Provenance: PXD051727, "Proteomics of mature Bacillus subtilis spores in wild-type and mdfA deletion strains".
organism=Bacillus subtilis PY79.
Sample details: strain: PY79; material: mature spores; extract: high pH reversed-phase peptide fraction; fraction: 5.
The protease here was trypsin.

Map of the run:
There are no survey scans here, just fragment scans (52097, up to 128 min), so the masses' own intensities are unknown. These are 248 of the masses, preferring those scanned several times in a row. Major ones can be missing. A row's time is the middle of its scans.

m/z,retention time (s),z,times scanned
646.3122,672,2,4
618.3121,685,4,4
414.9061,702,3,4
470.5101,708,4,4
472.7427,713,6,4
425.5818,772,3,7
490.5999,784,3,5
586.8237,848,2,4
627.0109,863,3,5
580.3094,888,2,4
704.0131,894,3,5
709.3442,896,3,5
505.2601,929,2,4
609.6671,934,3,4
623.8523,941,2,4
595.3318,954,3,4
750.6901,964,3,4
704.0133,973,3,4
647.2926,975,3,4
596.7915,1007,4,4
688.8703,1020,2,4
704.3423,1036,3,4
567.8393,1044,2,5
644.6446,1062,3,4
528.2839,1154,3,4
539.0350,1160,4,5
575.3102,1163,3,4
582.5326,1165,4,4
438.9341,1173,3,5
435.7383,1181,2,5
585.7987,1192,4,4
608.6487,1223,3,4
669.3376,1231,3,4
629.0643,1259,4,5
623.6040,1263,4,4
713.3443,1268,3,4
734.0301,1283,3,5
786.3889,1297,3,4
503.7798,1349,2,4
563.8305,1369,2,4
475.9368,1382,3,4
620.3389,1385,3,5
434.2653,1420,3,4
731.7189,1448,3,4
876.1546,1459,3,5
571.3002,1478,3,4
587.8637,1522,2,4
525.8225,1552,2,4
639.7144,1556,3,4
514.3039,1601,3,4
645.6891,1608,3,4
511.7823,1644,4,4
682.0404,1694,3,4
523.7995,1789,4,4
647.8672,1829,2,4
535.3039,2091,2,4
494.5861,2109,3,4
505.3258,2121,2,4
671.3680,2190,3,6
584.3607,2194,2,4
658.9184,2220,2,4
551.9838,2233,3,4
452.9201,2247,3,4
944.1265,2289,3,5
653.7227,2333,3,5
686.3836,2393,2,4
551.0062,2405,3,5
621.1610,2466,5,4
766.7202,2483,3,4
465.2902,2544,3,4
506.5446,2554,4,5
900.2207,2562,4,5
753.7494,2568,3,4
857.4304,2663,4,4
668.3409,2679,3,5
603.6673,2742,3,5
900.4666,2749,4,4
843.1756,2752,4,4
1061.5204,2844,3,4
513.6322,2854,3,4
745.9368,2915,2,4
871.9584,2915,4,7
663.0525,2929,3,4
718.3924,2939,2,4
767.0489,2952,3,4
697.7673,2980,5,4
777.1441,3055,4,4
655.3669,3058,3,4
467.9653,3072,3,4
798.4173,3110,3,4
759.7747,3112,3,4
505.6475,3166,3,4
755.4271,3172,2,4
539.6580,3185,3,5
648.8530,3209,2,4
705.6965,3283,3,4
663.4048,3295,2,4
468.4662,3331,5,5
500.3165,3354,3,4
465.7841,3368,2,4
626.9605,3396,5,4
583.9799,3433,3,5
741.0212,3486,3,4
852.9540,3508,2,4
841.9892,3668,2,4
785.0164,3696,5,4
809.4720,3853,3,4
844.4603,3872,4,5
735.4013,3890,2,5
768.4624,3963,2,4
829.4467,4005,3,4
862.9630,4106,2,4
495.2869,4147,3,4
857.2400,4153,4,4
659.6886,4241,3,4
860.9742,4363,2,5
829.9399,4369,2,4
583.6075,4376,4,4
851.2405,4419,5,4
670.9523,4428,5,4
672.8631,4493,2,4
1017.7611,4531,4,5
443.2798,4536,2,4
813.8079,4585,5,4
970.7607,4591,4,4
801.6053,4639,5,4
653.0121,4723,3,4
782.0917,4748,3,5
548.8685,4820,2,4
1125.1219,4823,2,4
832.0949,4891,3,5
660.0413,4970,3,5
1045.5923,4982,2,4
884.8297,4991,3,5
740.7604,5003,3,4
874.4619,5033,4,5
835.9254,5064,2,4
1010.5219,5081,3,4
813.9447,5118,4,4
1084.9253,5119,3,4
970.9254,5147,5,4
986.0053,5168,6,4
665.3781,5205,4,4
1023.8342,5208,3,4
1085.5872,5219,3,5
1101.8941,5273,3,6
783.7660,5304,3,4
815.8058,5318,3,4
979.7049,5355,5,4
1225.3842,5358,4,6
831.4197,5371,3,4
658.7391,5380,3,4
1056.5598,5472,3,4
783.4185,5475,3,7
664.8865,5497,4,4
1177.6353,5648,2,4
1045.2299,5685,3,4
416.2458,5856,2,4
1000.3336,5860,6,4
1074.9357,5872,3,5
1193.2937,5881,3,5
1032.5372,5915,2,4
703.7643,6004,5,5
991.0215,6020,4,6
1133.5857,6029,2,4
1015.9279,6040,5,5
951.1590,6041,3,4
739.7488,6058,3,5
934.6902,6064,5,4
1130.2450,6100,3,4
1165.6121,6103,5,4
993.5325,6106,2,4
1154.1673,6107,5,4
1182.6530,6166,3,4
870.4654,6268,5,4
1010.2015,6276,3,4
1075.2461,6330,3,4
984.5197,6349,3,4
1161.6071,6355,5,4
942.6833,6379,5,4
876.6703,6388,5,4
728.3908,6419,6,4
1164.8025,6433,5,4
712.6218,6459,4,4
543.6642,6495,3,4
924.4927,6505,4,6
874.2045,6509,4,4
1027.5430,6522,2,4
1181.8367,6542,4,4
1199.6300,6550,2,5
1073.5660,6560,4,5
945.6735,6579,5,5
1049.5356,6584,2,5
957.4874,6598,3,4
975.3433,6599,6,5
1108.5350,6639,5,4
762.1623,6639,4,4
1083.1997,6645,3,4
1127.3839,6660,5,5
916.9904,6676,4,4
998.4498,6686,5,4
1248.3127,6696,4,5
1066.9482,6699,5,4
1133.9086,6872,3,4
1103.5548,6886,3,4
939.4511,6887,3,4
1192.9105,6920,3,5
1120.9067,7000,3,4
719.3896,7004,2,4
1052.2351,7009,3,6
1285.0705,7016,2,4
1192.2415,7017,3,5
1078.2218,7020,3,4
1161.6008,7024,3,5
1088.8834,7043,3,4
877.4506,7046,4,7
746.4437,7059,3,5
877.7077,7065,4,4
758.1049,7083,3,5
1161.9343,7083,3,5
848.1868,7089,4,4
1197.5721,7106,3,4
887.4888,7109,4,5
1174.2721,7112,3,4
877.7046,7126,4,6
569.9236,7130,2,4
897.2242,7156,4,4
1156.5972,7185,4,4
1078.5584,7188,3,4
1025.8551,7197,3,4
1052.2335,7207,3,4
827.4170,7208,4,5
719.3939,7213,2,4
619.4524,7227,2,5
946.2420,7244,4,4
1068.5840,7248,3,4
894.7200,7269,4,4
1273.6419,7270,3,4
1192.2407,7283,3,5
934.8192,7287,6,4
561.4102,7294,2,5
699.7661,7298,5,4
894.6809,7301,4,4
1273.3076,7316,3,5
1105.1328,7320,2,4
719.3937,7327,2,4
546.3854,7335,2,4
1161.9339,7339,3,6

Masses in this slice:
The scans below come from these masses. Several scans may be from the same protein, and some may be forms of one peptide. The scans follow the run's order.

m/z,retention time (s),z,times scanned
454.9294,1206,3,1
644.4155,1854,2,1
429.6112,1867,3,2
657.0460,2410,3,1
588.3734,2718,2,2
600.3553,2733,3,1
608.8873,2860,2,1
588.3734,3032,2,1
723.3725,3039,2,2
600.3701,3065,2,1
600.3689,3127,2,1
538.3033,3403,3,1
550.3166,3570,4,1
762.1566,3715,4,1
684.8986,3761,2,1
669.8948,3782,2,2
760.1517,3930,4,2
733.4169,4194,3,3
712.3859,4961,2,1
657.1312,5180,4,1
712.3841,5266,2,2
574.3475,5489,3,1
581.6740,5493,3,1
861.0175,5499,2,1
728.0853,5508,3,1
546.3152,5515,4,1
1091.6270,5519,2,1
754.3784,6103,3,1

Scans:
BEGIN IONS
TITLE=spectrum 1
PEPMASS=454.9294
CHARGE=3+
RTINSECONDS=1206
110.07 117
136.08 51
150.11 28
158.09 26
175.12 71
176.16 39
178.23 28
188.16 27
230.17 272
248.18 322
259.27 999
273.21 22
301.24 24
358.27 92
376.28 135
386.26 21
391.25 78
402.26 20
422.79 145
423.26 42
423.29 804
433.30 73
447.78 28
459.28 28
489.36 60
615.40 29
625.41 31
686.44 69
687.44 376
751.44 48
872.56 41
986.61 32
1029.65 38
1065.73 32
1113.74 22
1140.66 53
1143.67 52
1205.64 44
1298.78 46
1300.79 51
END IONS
Sequences that fit: not identified

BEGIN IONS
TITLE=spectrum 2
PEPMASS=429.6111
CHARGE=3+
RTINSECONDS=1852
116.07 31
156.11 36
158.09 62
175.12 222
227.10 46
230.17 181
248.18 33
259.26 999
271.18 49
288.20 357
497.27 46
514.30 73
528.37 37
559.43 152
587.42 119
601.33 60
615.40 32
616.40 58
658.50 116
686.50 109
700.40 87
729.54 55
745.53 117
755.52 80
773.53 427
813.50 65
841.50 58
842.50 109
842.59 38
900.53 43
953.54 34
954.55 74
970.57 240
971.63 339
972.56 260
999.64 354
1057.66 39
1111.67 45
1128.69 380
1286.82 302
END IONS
Sequences that fit:
#1 (+229.16)-K(+229.16)VSPELR [99%]
Source protein: AB hydrolase superfamily protein YisY (yisY, O06734)
What each peak is:
y1: 175.12
y2: 288.20
y4: 514.30
y5: 601.33
y6: 700.40
b1: 587.42
b2: 686.50
b3: 773.53
b5: 999.64
y1-NH3: 158.09
y2-NH3: 271.18
y4-NH3: 497.27
b3-H2O: 755.52
a1: 559.43
a2: 658.50
a3: 745.53
a5: 971.63
prec: 1286.82
internal-PE: 227.10
tag ion: 230.17

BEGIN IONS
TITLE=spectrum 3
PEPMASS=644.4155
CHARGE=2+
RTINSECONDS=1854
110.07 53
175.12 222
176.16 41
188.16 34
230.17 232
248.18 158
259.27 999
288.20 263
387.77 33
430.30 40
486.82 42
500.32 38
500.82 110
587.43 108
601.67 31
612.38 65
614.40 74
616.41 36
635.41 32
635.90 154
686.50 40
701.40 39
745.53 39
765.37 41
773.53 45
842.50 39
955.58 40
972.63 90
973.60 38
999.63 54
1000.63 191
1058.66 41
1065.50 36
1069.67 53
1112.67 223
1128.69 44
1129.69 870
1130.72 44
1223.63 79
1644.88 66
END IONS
Sequences that fit:
#1 (+229.16)-K(+229.16)VSPELR with an M+1 precursor [98%]
Source protein: AB hydrolase superfamily protein YisY (yisY, O06734)
What each peak is:
y1: 175.12
y2: 288.20
b1: 587.43
b2: 686.50
b3: 773.53
b5: 999.63
b5++: 500.32
a3: 745.53
tag ion: 230.17
b5++ isotope: 500.82
b5 isotope: 1000.63

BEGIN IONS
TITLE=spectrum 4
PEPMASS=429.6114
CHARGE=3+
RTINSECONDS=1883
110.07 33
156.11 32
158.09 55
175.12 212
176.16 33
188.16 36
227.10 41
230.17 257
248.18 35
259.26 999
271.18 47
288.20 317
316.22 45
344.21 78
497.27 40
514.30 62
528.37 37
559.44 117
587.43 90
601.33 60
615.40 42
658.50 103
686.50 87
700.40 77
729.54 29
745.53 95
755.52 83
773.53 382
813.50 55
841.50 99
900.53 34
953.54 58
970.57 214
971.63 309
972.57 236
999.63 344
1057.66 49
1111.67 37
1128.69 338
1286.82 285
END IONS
Same precursor as scan 2. Recurring here: scan 2's b2, b3, b5, y1, y2, y4, y5 and y6.
Sequences that fit:
#1 (+229.16)-K(+229.16)VSPELR [99%]
Source protein: AB hydrolase superfamily protein YisY (yisY, O06734)
What each peak is:
y1: 175.12
y2: 288.20
y4: 514.30
y5: 601.33
y6: 700.40
b1: 587.43
b2: 686.50
b3: 773.53
b5: 999.63
y1-NH3: 158.09
y2-NH3: 271.18
y4-NH3: 497.27
b3-H2O: 755.52
a1: 559.44
a2: 658.50
a3: 745.53
a5: 971.63
prec: 1286.82
tag ion: 230.17

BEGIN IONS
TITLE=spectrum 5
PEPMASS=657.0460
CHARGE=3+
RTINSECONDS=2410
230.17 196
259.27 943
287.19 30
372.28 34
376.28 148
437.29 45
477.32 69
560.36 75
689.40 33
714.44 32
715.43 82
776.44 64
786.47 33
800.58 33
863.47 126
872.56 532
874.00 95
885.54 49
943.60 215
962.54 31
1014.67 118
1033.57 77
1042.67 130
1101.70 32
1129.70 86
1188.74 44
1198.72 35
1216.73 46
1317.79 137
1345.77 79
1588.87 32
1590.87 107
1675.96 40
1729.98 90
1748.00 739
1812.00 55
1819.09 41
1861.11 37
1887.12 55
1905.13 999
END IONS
Sequences that fit:
#1 (+229.16)-GIK(+229.16)DAVSSEM(+15.99)TK(+229.16) [99%]
Source protein: 5-methyltetrahydropteroyltriglutamate--homocysteine methyltransferase (metE, P80877)
What each peak is:
y1: 376.28
y2: 477.32
b1: 287.19
b4: 872.56
b5: 943.60
b6: 1042.67
b7: 1129.70
b8: 1216.73
b9: 1345.77
y3-CH4SO: 560.36
y4-CH4SO: 689.40
y5-CH4SO: 776.44
y6-CH4SO: 863.47
y7-CH4SO: 962.54
y8-CH4SO: 1033.57
b8-H2O: 1198.72
a2: 372.28
a6: 1014.67
a7: 1101.70
a8: 1188.74
a9: 1317.79
tag ion: 230.17

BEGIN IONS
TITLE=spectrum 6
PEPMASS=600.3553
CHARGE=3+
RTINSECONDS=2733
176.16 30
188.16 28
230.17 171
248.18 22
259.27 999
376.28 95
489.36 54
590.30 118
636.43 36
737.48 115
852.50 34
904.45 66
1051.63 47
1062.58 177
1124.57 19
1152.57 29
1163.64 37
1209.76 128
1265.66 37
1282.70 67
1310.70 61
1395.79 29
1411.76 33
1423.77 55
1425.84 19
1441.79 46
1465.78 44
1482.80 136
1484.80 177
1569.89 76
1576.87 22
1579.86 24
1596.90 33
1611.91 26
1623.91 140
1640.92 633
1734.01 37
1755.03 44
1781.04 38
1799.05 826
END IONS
Sequences that fit:
#1 (+229.16)-GSTDK(+229.16)DTFLK(+229.16) [99%]
Source protein: 5-methyltetrahydropteroyltriglutamate--homocysteine methyltransferase (metE, P80877)
What each peak is:
y1: 376.28
y2: 489.36
y3: 636.43
y4: 737.48
y5: 852.50
y6: 1209.76
y8: 1425.84
b4: 590.30
b6: 1062.58
b7: 1163.64
b8: 1310.70
a8: 1282.70
prec: 1799.05
tag ion: 230.17

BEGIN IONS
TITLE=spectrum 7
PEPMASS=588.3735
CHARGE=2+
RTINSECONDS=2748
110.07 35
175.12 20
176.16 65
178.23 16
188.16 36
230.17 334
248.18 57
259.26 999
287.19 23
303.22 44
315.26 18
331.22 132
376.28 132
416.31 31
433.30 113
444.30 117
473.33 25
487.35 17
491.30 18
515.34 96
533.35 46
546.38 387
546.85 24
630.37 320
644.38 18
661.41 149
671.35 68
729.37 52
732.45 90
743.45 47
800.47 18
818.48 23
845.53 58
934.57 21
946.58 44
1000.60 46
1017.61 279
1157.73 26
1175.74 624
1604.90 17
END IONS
Sequences that fit:
#1 (+229.16)-TLADLGK(+229.16) [99%]
Source protein: AB hydrolase superfamily protein YisY (yisY, O06734)
What each peak is:
y1: 376.28
y2: 433.30
y3: 546.38
y4: 661.41
y5: 732.45
y6: 845.53
b1: 331.22
b2: 444.30
b3: 515.34
b4: 630.37
b5: 743.45
b6: 800.47
y4-NH3: 644.38
a1: 303.22
a2: 416.31
a3: 487.35
prec: 1175.74
tag ion: 230.17

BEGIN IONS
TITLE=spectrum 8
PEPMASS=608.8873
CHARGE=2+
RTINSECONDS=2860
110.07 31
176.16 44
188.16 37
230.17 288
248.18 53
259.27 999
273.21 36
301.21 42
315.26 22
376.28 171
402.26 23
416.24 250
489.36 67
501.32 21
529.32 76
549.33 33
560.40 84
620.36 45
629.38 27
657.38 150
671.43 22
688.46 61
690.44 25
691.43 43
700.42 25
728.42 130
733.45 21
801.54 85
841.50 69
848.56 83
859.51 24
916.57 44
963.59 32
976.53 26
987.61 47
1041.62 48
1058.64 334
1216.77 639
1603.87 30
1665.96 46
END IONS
Sequences that fit:
#1 (+229.16)-ADIQALK(+229.16) [99%]
Source protein: 5-methyltetrahydropteroyltriglutamate--homocysteine methyltransferase (metE, P80877)
What each peak is:
y1: 376.28
y2: 489.36
y3: 560.40
y4: 688.46
y5: 801.54
y6: 916.57
b1: 301.21
b2: 416.24
b3: 529.32
b4: 657.38
b5: 728.42
b6: 841.50
y4-NH3: 671.43
a1: 273.21
a3: 501.32
a4: 629.38
a5: 700.42
prec: 1216.77
tag ion: 230.17

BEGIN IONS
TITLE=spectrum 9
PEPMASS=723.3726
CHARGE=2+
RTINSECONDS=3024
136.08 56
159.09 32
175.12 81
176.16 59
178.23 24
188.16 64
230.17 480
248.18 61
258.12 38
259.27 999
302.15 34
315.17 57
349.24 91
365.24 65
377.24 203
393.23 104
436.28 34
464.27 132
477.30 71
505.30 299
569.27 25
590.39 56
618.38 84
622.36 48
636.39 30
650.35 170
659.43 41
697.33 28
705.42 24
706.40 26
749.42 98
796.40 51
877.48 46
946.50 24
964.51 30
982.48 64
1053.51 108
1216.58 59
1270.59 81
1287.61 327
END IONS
Sequences that fit:
#1 (+229.16)-YAWVQSYGSR [99%]
Source protein: 5-methyltetrahydropteroyltriglutamate--homocysteine methyltransferase (metE, P80877)
What each peak is:
y1: 175.12
y5: 569.27
y6: 697.33
y7: 796.40
y8: 982.48
y9: 1053.51
b1: 393.23
b2: 464.27
b3: 650.35
b4: 749.42
b5: 877.48
b6: 964.51
y3-NH3: 302.15
b6-H2O: 946.50
a1: 365.24
a2: 436.28
a3: 622.36
internal-VQS: 315.17
Imm-Y: 136.08
Imm-W: 159.09
tag ion: 230.17

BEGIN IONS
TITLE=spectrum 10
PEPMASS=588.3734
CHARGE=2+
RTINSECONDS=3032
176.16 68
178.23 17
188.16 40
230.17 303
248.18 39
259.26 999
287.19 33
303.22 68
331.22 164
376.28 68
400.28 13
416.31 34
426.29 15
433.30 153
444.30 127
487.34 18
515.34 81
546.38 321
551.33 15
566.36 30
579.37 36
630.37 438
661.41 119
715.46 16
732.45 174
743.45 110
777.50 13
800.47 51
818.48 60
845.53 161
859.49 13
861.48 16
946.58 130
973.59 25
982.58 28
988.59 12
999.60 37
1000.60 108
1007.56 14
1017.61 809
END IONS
Same precursor as scan 7, but 5 min later. Shared peaks include that scan's b5, b6, y1, y2, y3, y4, y5 and y6.
Sequences that fit:
#1 (+229.16)-TLADLGK(+229.16) [99%]
Source protein: AB hydrolase superfamily protein YisY (yisY, O06734)
What each peak is:
y1: 376.28
y2: 433.30
y3: 546.38
y4: 661.41
y5: 732.45
y6: 845.53
b1: 331.22
b2: 444.30
b3: 515.34
b4: 630.37
b5: 743.45
b6: 800.47
b2-H2O: 426.29
a1: 303.22
a2: 416.31
a3: 487.34
a5: 715.46
prec-H2O++: 579.37
tag ion: 230.17

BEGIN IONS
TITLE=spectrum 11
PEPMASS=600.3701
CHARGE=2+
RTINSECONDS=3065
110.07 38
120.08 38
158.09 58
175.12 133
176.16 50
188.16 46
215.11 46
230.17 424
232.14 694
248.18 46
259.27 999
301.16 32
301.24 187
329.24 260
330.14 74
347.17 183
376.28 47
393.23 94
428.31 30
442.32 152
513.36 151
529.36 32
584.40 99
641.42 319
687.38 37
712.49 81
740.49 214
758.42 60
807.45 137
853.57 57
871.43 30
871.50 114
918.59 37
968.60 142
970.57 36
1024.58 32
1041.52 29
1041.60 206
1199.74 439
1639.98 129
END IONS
Sequences that fit:
#1 (+229.16)-VLAAGVIDGR [99%]
Source protein: 5-methyltetrahydropteroyltriglutamate--homocysteine methyltransferase (metE, P80877)
What each peak is:
y1: 175.12
y2: 232.14
y3: 347.17
y7: 687.38
y8: 758.42
y9: 871.50
b1: 329.24
b2: 442.32
b3: 513.36
b4: 584.40
b5: 641.42
b6: 740.49
b7: 853.57
b8: 968.60
y1-NH3: 158.09
y2-NH3: 215.11
y3-NH3: 330.14
a1: 301.24
a6: 712.49
prec: 1199.74
tag ion: 230.17

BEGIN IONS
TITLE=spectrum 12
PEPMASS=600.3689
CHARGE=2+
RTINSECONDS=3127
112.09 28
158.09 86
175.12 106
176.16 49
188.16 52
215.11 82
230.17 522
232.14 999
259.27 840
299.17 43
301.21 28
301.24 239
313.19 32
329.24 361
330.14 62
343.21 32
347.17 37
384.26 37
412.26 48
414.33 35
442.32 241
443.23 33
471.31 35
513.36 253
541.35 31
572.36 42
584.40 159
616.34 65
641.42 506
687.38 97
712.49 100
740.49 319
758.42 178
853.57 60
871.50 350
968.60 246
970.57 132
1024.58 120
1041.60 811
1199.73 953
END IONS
The same precursor as scan 11. Shared peaks include scan 11's b7, b8, y1, y2, y3, y7, y8 and y9.
Sequences that fit:
#1 (+229.16)-VLAAGVIDGR [99%]
Source protein: 5-methyltetrahydropteroyltriglutamate--homocysteine methyltransferase (metE, P80877)
What each peak is:
y1: 175.12
y2: 232.14
y3: 347.17
y6: 616.34
y7: 687.38
y8: 758.42
y9: 871.50
b1: 329.24
b2: 442.32
b3: 513.36
b4: 584.40
b5: 641.42
b6: 740.49
b7: 853.57
b8: 968.60
y1-NH3: 158.09
y2-NH3: 215.11
y3-NH3: 330.14
y4-NH3: 443.23
a1: 301.24
a2: 414.33
a6: 712.49
prec: 1199.73
internal-AAGV: 299.17
internal-LAAG: 313.19
Imm-R-NH3: 112.09
tag ion: 230.17

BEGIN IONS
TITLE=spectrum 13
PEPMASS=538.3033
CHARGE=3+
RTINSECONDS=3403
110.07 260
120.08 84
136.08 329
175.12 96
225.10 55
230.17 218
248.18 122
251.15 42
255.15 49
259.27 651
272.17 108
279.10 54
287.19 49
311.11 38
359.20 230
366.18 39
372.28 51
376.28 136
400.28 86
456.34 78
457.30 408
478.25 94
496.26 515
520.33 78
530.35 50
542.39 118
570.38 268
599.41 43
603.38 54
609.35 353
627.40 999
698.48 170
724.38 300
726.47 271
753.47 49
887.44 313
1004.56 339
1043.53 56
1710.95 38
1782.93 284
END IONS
Sequences that fit:
#1 (+229.16)-GLGLGVYDIHSPR [99%]
Source protein: 5-methyltetrahydropteroyltriglutamate--homocysteine methyltransferase (metE, P80877)
What each peak is:
y1: 175.12
y2: 272.17
y3: 359.20
y4: 496.26
y5: 609.35
y6: 724.38
y7: 887.44
y9: 1043.53
b1: 287.19
b2: 400.28
b3: 457.30
b4: 570.38
b5: 627.40
b6: 726.47
b8: 1004.56
y2-NH3: 255.15
y4-H2O: 478.25
a2: 372.28
a4: 542.39
a5: 599.41
a6: 698.48
internal-HS: 225.10
internal-IH: 251.15
internal-YD: 279.10
internal-DIH: 366.18
Imm-H: 110.07
Imm-Y: 136.08
tag ion: 230.17

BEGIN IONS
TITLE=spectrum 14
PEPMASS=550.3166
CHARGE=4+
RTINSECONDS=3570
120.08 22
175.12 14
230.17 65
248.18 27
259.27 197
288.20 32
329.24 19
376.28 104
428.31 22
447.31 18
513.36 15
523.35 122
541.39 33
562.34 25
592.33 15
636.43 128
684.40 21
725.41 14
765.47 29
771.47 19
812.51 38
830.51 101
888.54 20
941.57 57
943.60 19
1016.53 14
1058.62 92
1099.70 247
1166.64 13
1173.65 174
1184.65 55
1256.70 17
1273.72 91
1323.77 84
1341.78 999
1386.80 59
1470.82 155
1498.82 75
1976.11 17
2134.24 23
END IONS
Sequences that fit:
#1 (+229.16)-K(+229.16)QDIDDM(+15.99)IELFK(+229.16) [99%]
Source protein: AB hydrolase superfamily protein YisY (yisY, O06734)
What each peak is:
y1: 376.28
y2: 523.35
y3: 636.43
y4: 765.47
b3: 830.51
b4: 943.60
b5: 1058.62
b6: 1173.65
b3-H2O: 812.51
b7-CH4SO: 1256.70
b9-CH4SO: 1498.82
Imm-F: 120.08
tag ion: 230.17

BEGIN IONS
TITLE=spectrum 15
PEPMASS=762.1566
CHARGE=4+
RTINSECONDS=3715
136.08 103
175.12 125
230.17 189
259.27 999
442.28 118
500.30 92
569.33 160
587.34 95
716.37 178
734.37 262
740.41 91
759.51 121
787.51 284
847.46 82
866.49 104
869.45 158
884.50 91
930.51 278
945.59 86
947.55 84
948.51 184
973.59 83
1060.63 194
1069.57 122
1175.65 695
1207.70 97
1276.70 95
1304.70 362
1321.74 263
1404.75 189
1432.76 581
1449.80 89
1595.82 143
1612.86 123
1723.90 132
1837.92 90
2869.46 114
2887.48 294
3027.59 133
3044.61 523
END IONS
Sequences that fit:
#1 (+229.16)-K(+229.16)AEWSDEQYQNFINAETK(+229.16)R with an M+1 precursor [99%]
Source protein: 5-methyltetrahydropteroyltriglutamate--homocysteine methyltransferase (metE, P80877)
What each peak is:
y1: 175.12
y6: 947.55
y8: 1207.70
y9: 1321.74
y10: 1449.80
y11: 1612.86
b3: 787.51
b4: 973.59
b5: 1060.63
b6: 1175.65
b7: 1304.70
b8: 1432.76
b9: 1595.82
b10: 1723.90
b11: 1837.92
y6-NH3: 930.51
a3: 759.51
a4: 945.59
a7: 1276.70
a8: 1404.75
prec: 3044.61
Imm-Y: 136.08
tag ion: 230.17

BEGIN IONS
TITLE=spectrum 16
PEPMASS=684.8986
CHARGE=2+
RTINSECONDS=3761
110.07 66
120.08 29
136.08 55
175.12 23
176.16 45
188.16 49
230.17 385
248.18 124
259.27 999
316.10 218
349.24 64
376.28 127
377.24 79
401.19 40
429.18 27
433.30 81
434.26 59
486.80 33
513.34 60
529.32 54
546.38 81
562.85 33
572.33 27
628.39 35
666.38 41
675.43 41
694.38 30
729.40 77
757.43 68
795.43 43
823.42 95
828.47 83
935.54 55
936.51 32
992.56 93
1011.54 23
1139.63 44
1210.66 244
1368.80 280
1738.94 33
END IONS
Sequences that fit:
#1 (+229.16)-FGPYELGK(+229.16) [99%]
Source protein: Uncharacterized protein YpbG (ypbG, P50733)
What each peak is:
y1: 376.28
y2: 433.30
y3: 546.38
y4: 675.43
y6: 935.54
y7: 992.56
b1: 377.24
b2: 434.26
b4: 694.38
b5: 823.42
b6: 936.51
a1: 349.24
a4: 666.38
a5: 795.43
prec: 1368.80
Imm-F: 120.08
Imm-Y: 136.08
tag ion: 230.17

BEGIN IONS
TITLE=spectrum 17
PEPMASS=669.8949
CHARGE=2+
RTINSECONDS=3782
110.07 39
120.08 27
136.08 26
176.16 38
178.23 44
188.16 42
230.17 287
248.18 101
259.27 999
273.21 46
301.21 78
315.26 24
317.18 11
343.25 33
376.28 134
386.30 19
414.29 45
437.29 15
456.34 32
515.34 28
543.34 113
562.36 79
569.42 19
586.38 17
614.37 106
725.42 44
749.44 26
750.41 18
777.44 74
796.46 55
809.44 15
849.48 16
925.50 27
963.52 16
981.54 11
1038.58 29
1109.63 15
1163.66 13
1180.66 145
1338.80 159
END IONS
Sequences that fit:
#1 (+229.16)-ALEAYWK(+229.16) [99%]
Source protein: 5-methyltetrahydropteroyltriglutamate--homocysteine methyltransferase (metE, P80877)
What each peak is:
y1: 376.28
y2: 562.36
y3: 725.42
y4: 796.46
y5: 925.50
y6: 1038.58
b1: 301.21
b2: 414.29
b3: 543.34
b4: 614.37
b5: 777.44
b6: 963.52
a1: 273.21
a2: 386.30
a3: 515.34
a4: 586.38
a5: 749.44
Imm-Y: 136.08
tag ion: 230.17

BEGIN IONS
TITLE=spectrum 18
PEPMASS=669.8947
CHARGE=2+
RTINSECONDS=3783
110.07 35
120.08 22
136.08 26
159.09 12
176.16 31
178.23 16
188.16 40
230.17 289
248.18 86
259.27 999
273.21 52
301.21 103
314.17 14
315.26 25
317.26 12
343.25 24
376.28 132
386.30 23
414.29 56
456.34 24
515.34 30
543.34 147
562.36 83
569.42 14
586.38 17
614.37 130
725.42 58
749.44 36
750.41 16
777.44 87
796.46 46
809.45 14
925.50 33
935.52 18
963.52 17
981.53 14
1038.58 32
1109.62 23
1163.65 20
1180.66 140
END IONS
Same precursor as scan 17 and at about the same time. Recurring here: that scan's b5, b6, y1, y2, y3, y4, y5 and y6.
Sequences that fit:
#1 (+229.16)-ALEAYWK(+229.16) [99%]
Source protein: 5-methyltetrahydropteroyltriglutamate--homocysteine methyltransferase (metE, P80877)
What each peak is:
y1: 376.28
y2: 562.36
y3: 725.42
y4: 796.46
y5: 925.50
y6: 1038.58
b1: 301.21
b2: 414.29
b3: 543.34
b4: 614.37
b5: 777.44
b6: 963.52
a1: 273.21
a2: 386.30
a3: 515.34
a4: 586.38
a5: 749.44
a6: 935.52
internal-LEA: 314.17
Imm-Y: 136.08
Imm-W: 159.09
tag ion: 230.17

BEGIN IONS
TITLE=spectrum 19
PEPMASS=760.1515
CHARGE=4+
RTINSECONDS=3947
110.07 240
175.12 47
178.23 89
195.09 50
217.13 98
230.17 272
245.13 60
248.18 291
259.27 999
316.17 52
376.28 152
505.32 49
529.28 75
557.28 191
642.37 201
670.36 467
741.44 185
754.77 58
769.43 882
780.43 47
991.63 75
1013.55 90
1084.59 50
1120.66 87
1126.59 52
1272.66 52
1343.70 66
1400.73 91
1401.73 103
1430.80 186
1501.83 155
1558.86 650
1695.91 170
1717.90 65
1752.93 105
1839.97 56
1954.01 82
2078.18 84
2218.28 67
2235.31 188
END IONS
Sequences that fit:
#1 (+229.16)-Q(-17.03)SELVPFANSGHGAFYEEK(+229.16)EK(+229.16) [70%]
Source protein: AB hydrolase superfamily protein YisY (yisY, O06734), if the peptide is right
What each peak is:
y1: 376.28
y2: 505.32
y4: 991.63
y5: 1120.66
y6++: 642.37
y7: 1430.80
y8: 1501.83
y9: 1558.86
y10: 1695.91
y11: 1752.93
y12: 1839.97
y13: 1954.01
b3: 557.28
b4: 670.36
b5: 769.43
b7: 1013.55
b8: 1084.59
a3: 529.28
a5: 741.44
internal-GH: 195.09
internal-PF-CO: 217.13
internal-PF: 245.13
internal-PFA: 316.17
Imm-H: 110.07
tag ion: 230.17

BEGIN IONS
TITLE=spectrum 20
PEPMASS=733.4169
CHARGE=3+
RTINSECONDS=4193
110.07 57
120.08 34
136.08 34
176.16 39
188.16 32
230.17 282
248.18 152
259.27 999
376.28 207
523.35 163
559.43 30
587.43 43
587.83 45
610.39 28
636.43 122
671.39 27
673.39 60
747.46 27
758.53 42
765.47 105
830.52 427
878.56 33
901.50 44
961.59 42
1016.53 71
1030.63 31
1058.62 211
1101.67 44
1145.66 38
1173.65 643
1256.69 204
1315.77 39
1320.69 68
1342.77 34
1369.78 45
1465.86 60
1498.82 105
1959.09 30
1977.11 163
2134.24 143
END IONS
Same neutral mass as scan 14, at another charge, but 10 min later. Shared peaks include that scan's b3, b5, b6, y1, y2, y3 and y4.
Sequences that fit:
#1 (+229.16)-K(+229.16)QDIDDM(+15.99)IELFK(+229.16) [99%]
Source protein: AB hydrolase superfamily protein YisY (yisY, O06734)
What each peak is:
y1: 376.28
y2: 523.35
y3: 636.43
y4: 765.47
y5: 878.56
b1: 587.43
b3: 830.52
b5: 1058.62
b6: 1173.65
b7: 1320.69
y4-H2O: 747.46
y6-CH4SO: 961.59
b7-CH4SO: 1256.69
b8-CH4SO: 1369.78
b9-CH4SO: 1498.82
a1: 559.43
a5: 1030.63
a6: 1145.66
Imm-F: 120.08
tag ion: 230.17

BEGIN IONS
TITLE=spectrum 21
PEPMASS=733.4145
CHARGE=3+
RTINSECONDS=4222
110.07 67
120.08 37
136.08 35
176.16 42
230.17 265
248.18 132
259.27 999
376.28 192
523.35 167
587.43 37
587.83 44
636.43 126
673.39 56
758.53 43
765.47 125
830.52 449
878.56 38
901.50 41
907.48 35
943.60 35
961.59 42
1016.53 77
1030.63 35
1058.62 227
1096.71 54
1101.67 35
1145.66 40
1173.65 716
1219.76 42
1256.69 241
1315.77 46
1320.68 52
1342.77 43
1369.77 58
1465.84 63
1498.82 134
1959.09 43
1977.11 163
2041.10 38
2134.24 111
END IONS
The same precursor as scan 20 and at about the same time. Shared peaks include scan 20's b5, b6, b7, y1, y2, y3, y4 and y5.
Sequences that fit:
#1 (+229.16)-K(+229.16)QDIDDM(+15.99)IELFK(+229.16) [99%]
Source protein: AB hydrolase superfamily protein YisY (yisY, O06734)
What each peak is:
y1: 376.28
y2: 523.35
y3: 636.43
y4: 765.47
y5: 878.56
b1: 587.43
b3: 830.52
b4: 943.60
b5: 1058.62
b6: 1173.65
b7: 1320.68
y6-CH4SO: 961.59
b7-CH4SO: 1256.69
b8-CH4SO: 1369.77
b9-CH4SO: 1498.82
a5: 1030.63
a6: 1145.66
Imm-F: 120.08
tag ion: 230.17

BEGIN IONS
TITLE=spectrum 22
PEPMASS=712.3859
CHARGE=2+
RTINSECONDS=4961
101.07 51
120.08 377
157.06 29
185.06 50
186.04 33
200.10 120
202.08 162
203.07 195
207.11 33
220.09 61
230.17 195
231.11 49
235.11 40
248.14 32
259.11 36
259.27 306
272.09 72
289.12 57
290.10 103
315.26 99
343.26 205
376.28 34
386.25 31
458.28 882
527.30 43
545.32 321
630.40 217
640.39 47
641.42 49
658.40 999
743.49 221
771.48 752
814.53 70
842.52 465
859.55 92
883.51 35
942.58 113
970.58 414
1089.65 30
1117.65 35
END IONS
Sequences that fit:
#1 (+229.16)-IN(+0.98)SLIAQFSNS [99%]
Source protein: AB hydrolase superfamily protein YisY (yisY, O06734)
What each peak is:
y2: 220.09
b1: 343.26
b2: 458.28
b3: 545.32
b4: 658.40
b5: 771.48
b6: 842.52
b7: 970.58
b8: 1117.65
y2-H2O: 202.08
y2-NH3: 203.07
y3-H2O: 289.12
y3-NH3: 290.10
b3-H2O: 527.30
b4-H2O: 640.39
a1: 315.26
a4: 630.40
a5: 743.49
a6: 814.53
a7: 942.58
a8: 1089.65
internal-AQ: 200.10
internal-FS-CO: 207.11
internal-FS: 235.11
Imm-Q: 101.07
Imm-F: 120.08
tag ion: 230.17

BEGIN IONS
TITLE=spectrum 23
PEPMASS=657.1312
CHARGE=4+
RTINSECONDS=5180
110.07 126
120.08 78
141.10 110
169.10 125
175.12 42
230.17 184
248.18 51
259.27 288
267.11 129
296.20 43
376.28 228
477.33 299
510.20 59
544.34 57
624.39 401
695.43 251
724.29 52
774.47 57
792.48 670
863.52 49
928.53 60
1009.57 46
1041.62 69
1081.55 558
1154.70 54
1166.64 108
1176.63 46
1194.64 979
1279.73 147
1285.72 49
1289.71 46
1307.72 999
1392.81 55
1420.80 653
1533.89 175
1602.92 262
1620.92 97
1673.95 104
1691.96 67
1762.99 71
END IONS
Sequences that fit:
#1 HEGADVDK(+229.16)LILLSAAAPAFTK(+229.16) [99%]
Source protein: AB hydrolase superfamily protein YisY (yisY, O06734)
What each peak is:
y1: 376.28
y2: 477.33
y3: 624.39
y4: 695.43
y5: 792.48
y6: 863.52
b2: 267.11
b5: 510.20
b7: 724.29
b8: 1081.55
b9: 1194.64
b10: 1307.72
b11: 1420.80
b12: 1533.89
b13: 1620.92
b14: 1691.96
b15: 1762.99
y5-H2O: 774.47
b9-H2O: 1176.63
b10-H2O: 1289.71
b13-H2O: 1602.92
b14-H2O: 1673.95
a9: 1166.64
a10: 1279.73
a11: 1392.81
internal-AP-CO: 141.10
internal-AP: 169.10
Imm-H: 110.07
Imm-F: 120.08
tag ion: 230.17

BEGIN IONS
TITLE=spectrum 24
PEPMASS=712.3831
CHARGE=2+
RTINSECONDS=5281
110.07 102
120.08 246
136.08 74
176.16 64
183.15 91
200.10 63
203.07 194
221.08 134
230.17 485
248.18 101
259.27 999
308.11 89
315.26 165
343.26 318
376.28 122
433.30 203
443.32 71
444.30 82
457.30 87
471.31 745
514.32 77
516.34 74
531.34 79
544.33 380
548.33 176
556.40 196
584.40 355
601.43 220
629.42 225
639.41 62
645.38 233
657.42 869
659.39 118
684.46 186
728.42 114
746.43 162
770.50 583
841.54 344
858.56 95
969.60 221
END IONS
Sequences that fit:
#1 (+229.16)-INSLIAQFSN(+0.98)S [98%]
Source protein: AB hydrolase superfamily protein YisY (yisY, O06734)
What each peak is:
y2: 221.08
y3: 308.11
b1: 343.26
b2: 457.30
b3: 544.33
b4: 657.42
b5: 770.50
b6: 841.54
b7: 969.60
y2-H2O: 203.07
b4-H2O: 639.41
a1: 315.26
a3: 516.34
a4: 629.42
internal-AQ: 200.10
Imm-F: 120.08
tag ion: 230.17

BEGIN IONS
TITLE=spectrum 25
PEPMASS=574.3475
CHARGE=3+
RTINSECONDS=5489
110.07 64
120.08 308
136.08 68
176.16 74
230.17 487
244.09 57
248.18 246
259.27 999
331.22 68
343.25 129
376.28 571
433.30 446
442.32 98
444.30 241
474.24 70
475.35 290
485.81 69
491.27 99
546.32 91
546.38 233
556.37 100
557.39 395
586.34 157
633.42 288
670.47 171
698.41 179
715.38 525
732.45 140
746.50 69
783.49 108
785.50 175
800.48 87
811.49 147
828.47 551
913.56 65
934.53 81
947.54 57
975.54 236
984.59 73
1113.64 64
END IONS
Sequences that fit:
#1 (+229.16)-QIDELFLSAVK(+229.16) [95%]
Source protein: 5-methyltetrahydropteroyltriglutamate--homocysteine methyltransferase (metE, P80877)
What each peak is:
y1: 376.28
y2: 475.35
y3: 546.38
y4: 633.42
y5: 746.50
b3: 586.34
b4: 715.38
b5: 828.47
b6: 975.54
a6: 947.54
Imm-F: 120.08
tag ion: 230.17

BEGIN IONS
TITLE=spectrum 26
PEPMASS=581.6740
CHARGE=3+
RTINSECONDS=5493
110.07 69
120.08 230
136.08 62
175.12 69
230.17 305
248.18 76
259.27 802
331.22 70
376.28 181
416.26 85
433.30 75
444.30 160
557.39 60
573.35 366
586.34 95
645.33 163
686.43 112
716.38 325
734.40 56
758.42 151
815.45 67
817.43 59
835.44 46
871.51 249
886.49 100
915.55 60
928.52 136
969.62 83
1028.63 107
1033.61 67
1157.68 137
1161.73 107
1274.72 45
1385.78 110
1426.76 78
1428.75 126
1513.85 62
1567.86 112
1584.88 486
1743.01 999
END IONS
Sequences that fit: no confident match

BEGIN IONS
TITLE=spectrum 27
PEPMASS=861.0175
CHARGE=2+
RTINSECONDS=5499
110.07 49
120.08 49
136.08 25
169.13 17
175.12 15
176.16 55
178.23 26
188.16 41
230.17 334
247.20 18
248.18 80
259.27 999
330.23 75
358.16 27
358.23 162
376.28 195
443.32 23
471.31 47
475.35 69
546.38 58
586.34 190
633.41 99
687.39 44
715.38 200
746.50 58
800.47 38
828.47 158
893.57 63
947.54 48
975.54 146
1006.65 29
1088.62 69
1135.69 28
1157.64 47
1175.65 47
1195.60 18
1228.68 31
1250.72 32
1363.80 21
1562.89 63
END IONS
Same neutral mass as scan 25, at another charge and at about the same time. Recurring here: scan 25's b4, b5, b6, y1, y2, y3, y4 and y5.
Sequences that fit:
#1 (+229.16)-QIDELFLSAVK(+229.16) [99%]
Source protein: 5-methyltetrahydropteroyltriglutamate--homocysteine methyltransferase (metE, P80877)
What each peak is:
y1: 376.28
y2: 475.35
y3: 546.38
y4: 633.41
y5: 746.50
y6: 893.57
y7: 1006.65
y8: 1135.69
y9: 1250.72
y10: 1363.80
b1: 358.23
b2: 471.31
b3: 586.34
b4: 715.38
b5: 828.47
b6: 975.54
b7: 1088.62
b8: 1175.65
b8-H2O: 1157.64
b9-H2O: 1228.68
a1: 330.23
a2: 443.32
a4: 687.39
a5: 800.47
a6: 947.54
internal-IDE: 358.16
Imm-F: 120.08
tag ion: 230.17

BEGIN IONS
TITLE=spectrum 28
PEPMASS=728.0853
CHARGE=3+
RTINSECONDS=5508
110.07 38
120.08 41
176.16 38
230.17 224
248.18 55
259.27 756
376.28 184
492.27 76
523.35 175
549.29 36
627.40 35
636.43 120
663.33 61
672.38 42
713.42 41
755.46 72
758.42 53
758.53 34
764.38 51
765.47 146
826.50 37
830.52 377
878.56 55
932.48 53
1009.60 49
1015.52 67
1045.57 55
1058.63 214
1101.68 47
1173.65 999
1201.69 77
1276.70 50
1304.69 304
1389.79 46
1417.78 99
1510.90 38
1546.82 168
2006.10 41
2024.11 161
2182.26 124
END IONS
Relative to scan 21, the neutral mass is about 15.99 Da lighter. The peaks in common include scan 21's b3, b5, b6, y1, y2, y3, y4 and y5. Shifted by that mass: that scan's b7 to 1304.69.
Sequences that fit:
#1 (+229.16)-K(+229.16)QDIDDMIELFK(+229.16) [99%]
Source protein: AB hydrolase superfamily protein YisY (yisY, O06734)
What each peak is:
y1: 376.28
y2: 523.35
y3: 636.43
y4: 765.47
y5: 878.56
y6: 1009.60
b3: 830.52
b5: 1058.63
b6: 1173.65
b7: 1304.69
b8: 1417.78
b9: 1546.82
a7: 1276.70
a8: 1389.79
prec: 2182.26
Imm-F: 120.08
tag ion: 230.17

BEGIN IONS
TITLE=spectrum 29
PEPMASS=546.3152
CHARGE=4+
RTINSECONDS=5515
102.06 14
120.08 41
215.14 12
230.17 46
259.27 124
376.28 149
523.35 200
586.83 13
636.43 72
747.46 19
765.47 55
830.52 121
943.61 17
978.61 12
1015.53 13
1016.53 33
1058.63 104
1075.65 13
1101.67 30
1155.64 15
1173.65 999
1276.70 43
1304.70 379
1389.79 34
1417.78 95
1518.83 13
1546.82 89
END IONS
Same neutral mass as scan 28, at another charge and at about the same time. Recurring here: that scan's b6, b7, b8, b9, y1, y2, y3 and y4.
Sequences that fit:
#1 (+229.16)-K(+229.16)QDIDDMIELFK(+229.16) [99%]
Source protein: AB hydrolase superfamily protein YisY (yisY, O06734)
What each peak is:
y1: 376.28
y2: 523.35
y3: 636.43
y4: 765.47
b3: 830.52
b4: 943.61
b5: 1058.63
b6: 1173.65
b7: 1304.70
b8: 1417.78
b9: 1546.82
y4-H2O: 747.46
b6-H2O: 1155.64
a7: 1276.70
a8: 1389.79
a9: 1518.83
Imm-E: 102.06
Imm-F: 120.08
tag ion: 230.17

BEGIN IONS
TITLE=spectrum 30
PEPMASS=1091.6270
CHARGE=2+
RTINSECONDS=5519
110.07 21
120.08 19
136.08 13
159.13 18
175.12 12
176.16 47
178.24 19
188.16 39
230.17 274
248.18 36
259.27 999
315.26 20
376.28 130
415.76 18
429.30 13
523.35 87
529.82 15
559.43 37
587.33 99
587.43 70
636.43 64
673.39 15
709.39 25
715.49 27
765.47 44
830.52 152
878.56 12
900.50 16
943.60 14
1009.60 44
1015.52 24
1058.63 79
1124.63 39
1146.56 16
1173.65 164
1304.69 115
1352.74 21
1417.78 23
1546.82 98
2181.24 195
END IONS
Same neutral mass as scan 28, in a different charge state and at about the same time. Recurring here: that scan's b8, b9, y1, y2, y3, y4, y5 and y6.
Sequences that fit:
#1 (+229.16)-K(+229.16)QDIDDMIELFK(+229.16) [99%]
Source protein: AB hydrolase superfamily protein YisY (yisY, O06734)
What each peak is:
y1: 376.28
y2: 523.35
y3: 636.43
y4: 765.47
y5: 878.56
y6: 1009.60
y7: 1124.63
y9: 1352.74
b1: 587.43
b2: 715.49
b3: 830.52
b4: 943.60
b5: 1058.63
b6: 1173.65
b6++: 587.33
b7: 1304.69
b8: 1417.78
b8++: 709.39
b9: 1546.82
a1: 559.43
Imm-F: 120.08
tag ion: 230.17

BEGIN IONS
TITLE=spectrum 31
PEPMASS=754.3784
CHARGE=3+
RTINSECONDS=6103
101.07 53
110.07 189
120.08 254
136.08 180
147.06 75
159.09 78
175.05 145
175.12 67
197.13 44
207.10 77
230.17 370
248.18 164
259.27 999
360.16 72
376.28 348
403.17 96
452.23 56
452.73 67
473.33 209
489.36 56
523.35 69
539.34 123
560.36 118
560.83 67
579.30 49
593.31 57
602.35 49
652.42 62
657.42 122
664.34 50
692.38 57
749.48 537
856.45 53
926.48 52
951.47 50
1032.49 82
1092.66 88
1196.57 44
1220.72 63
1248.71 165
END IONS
Sequences that fit:
#1 (+229.16)-TRDWDEYLTWAAEAFR with an M+2 precursor [85%]
Source protein: 5-methyltetrahydropteroyltriglutamate--homocysteine methyltransferase (metE, P80877)
What each peak is:
y1: 175.12
y5: 593.31
y6: 664.34
y8: 951.47
b3: 602.35
b5++: 452.23
b6: 1032.49
Imm-F: 120.08
Imm-Y: 136.08
Imm-W: 159.09
tag ion: 230.17
b5++ isotope: 452.73

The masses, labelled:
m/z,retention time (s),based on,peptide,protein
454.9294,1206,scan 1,not assigned,-
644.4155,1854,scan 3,(+229.16)-K(+229.16)VSPELR with an M+1 precursor,yisY
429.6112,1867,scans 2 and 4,(+229.16)-K(+229.16)VSPELR,yisY
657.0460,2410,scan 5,(+229.16)-GIK(+229.16)DAVSSEM(+15.99)TK(+229.16),metE
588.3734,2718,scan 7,(+229.16)-TLADLGK(+229.16),yisY
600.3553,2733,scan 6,(+229.16)-GSTDK(+229.16)DTFLK(+229.16),metE
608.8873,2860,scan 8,(+229.16)-ADIQALK(+229.16),metE
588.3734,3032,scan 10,(+229.16)-TLADLGK(+229.16),yisY
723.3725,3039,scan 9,(+229.16)-YAWVQSYGSR,metE
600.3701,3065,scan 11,(+229.16)-VLAAGVIDGR,metE
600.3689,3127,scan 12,(+229.16)-VLAAGVIDGR,metE
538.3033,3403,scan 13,(+229.16)-GLGLGVYDIHSPR,metE
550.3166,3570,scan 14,(+229.16)-K(+229.16)QDIDDM(+15.99)IELFK(+229.16),yisY
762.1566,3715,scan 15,(+229.16)-K(+229.16)AEWSDEQYQNFINAETK(+229.16)R with an M+1 precursor,metE
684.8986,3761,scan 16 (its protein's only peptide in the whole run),(+229.16)-FGPYELGK(+229.16),ypbG (rests on one peptide)
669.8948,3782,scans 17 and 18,(+229.16)-ALEAYWK(+229.16),metE
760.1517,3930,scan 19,(+229.16)-Q(-17.03)SELVPFANSGHGAFYEEK(+229.16)EK(+229.16) (uncertain),"yisY, if the peptide is right"
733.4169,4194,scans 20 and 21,(+229.16)-K(+229.16)QDIDDM(+15.99)IELFK(+229.16),yisY
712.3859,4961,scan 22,(+229.16)-IN(+0.98)SLIAQFSNS,yisY
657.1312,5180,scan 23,HEGADVDK(+229.16)LILLSAAAPAFTK(+229.16),yisY
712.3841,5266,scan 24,(+229.16)-INSLIAQFSN(+0.98)S,yisY
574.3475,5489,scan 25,(+229.16)-QIDELFLSAVK(+229.16),metE
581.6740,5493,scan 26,not assigned,-
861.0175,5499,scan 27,(+229.16)-QIDELFLSAVK(+229.16),metE
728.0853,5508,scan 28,(+229.16)-K(+229.16)QDIDDMIELFK(+229.16),yisY
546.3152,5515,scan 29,(+229.16)-K(+229.16)QDIDDMIELFK(+229.16),yisY
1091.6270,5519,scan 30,(+229.16)-K(+229.16)QDIDDMIELFK(+229.16),yisY
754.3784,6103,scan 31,(+229.16)-TRDWDEYLTWAAEAFR with an M+2 precursor,metE

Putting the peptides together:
- Scans 2, 3, 4, 7, 10, 14, 20, 21, 22, 23, 24, 28, 29 and 30: 5 peptides of AB hydrolase superfamily protein YisY (yisY, O06734). These scans cover residues 109-129, 139-150, 156-162, 168-174 and 258-268 of its 268 residues. Scan 19 may belong here too.
- Scans 5, 6, 8, 9, 11, 12, 13, 15, 17, 18, 25, 27 and 31: 10 peptides of 5-methyltetrahydropteroyltriglutamate--homocysteine methyltransferase (metE, P80877). These scans cover residues 23-50, 101-112, 283-292, 380-386, 453-471, 510-519, 615-630 and 689-701 of its 762 residues.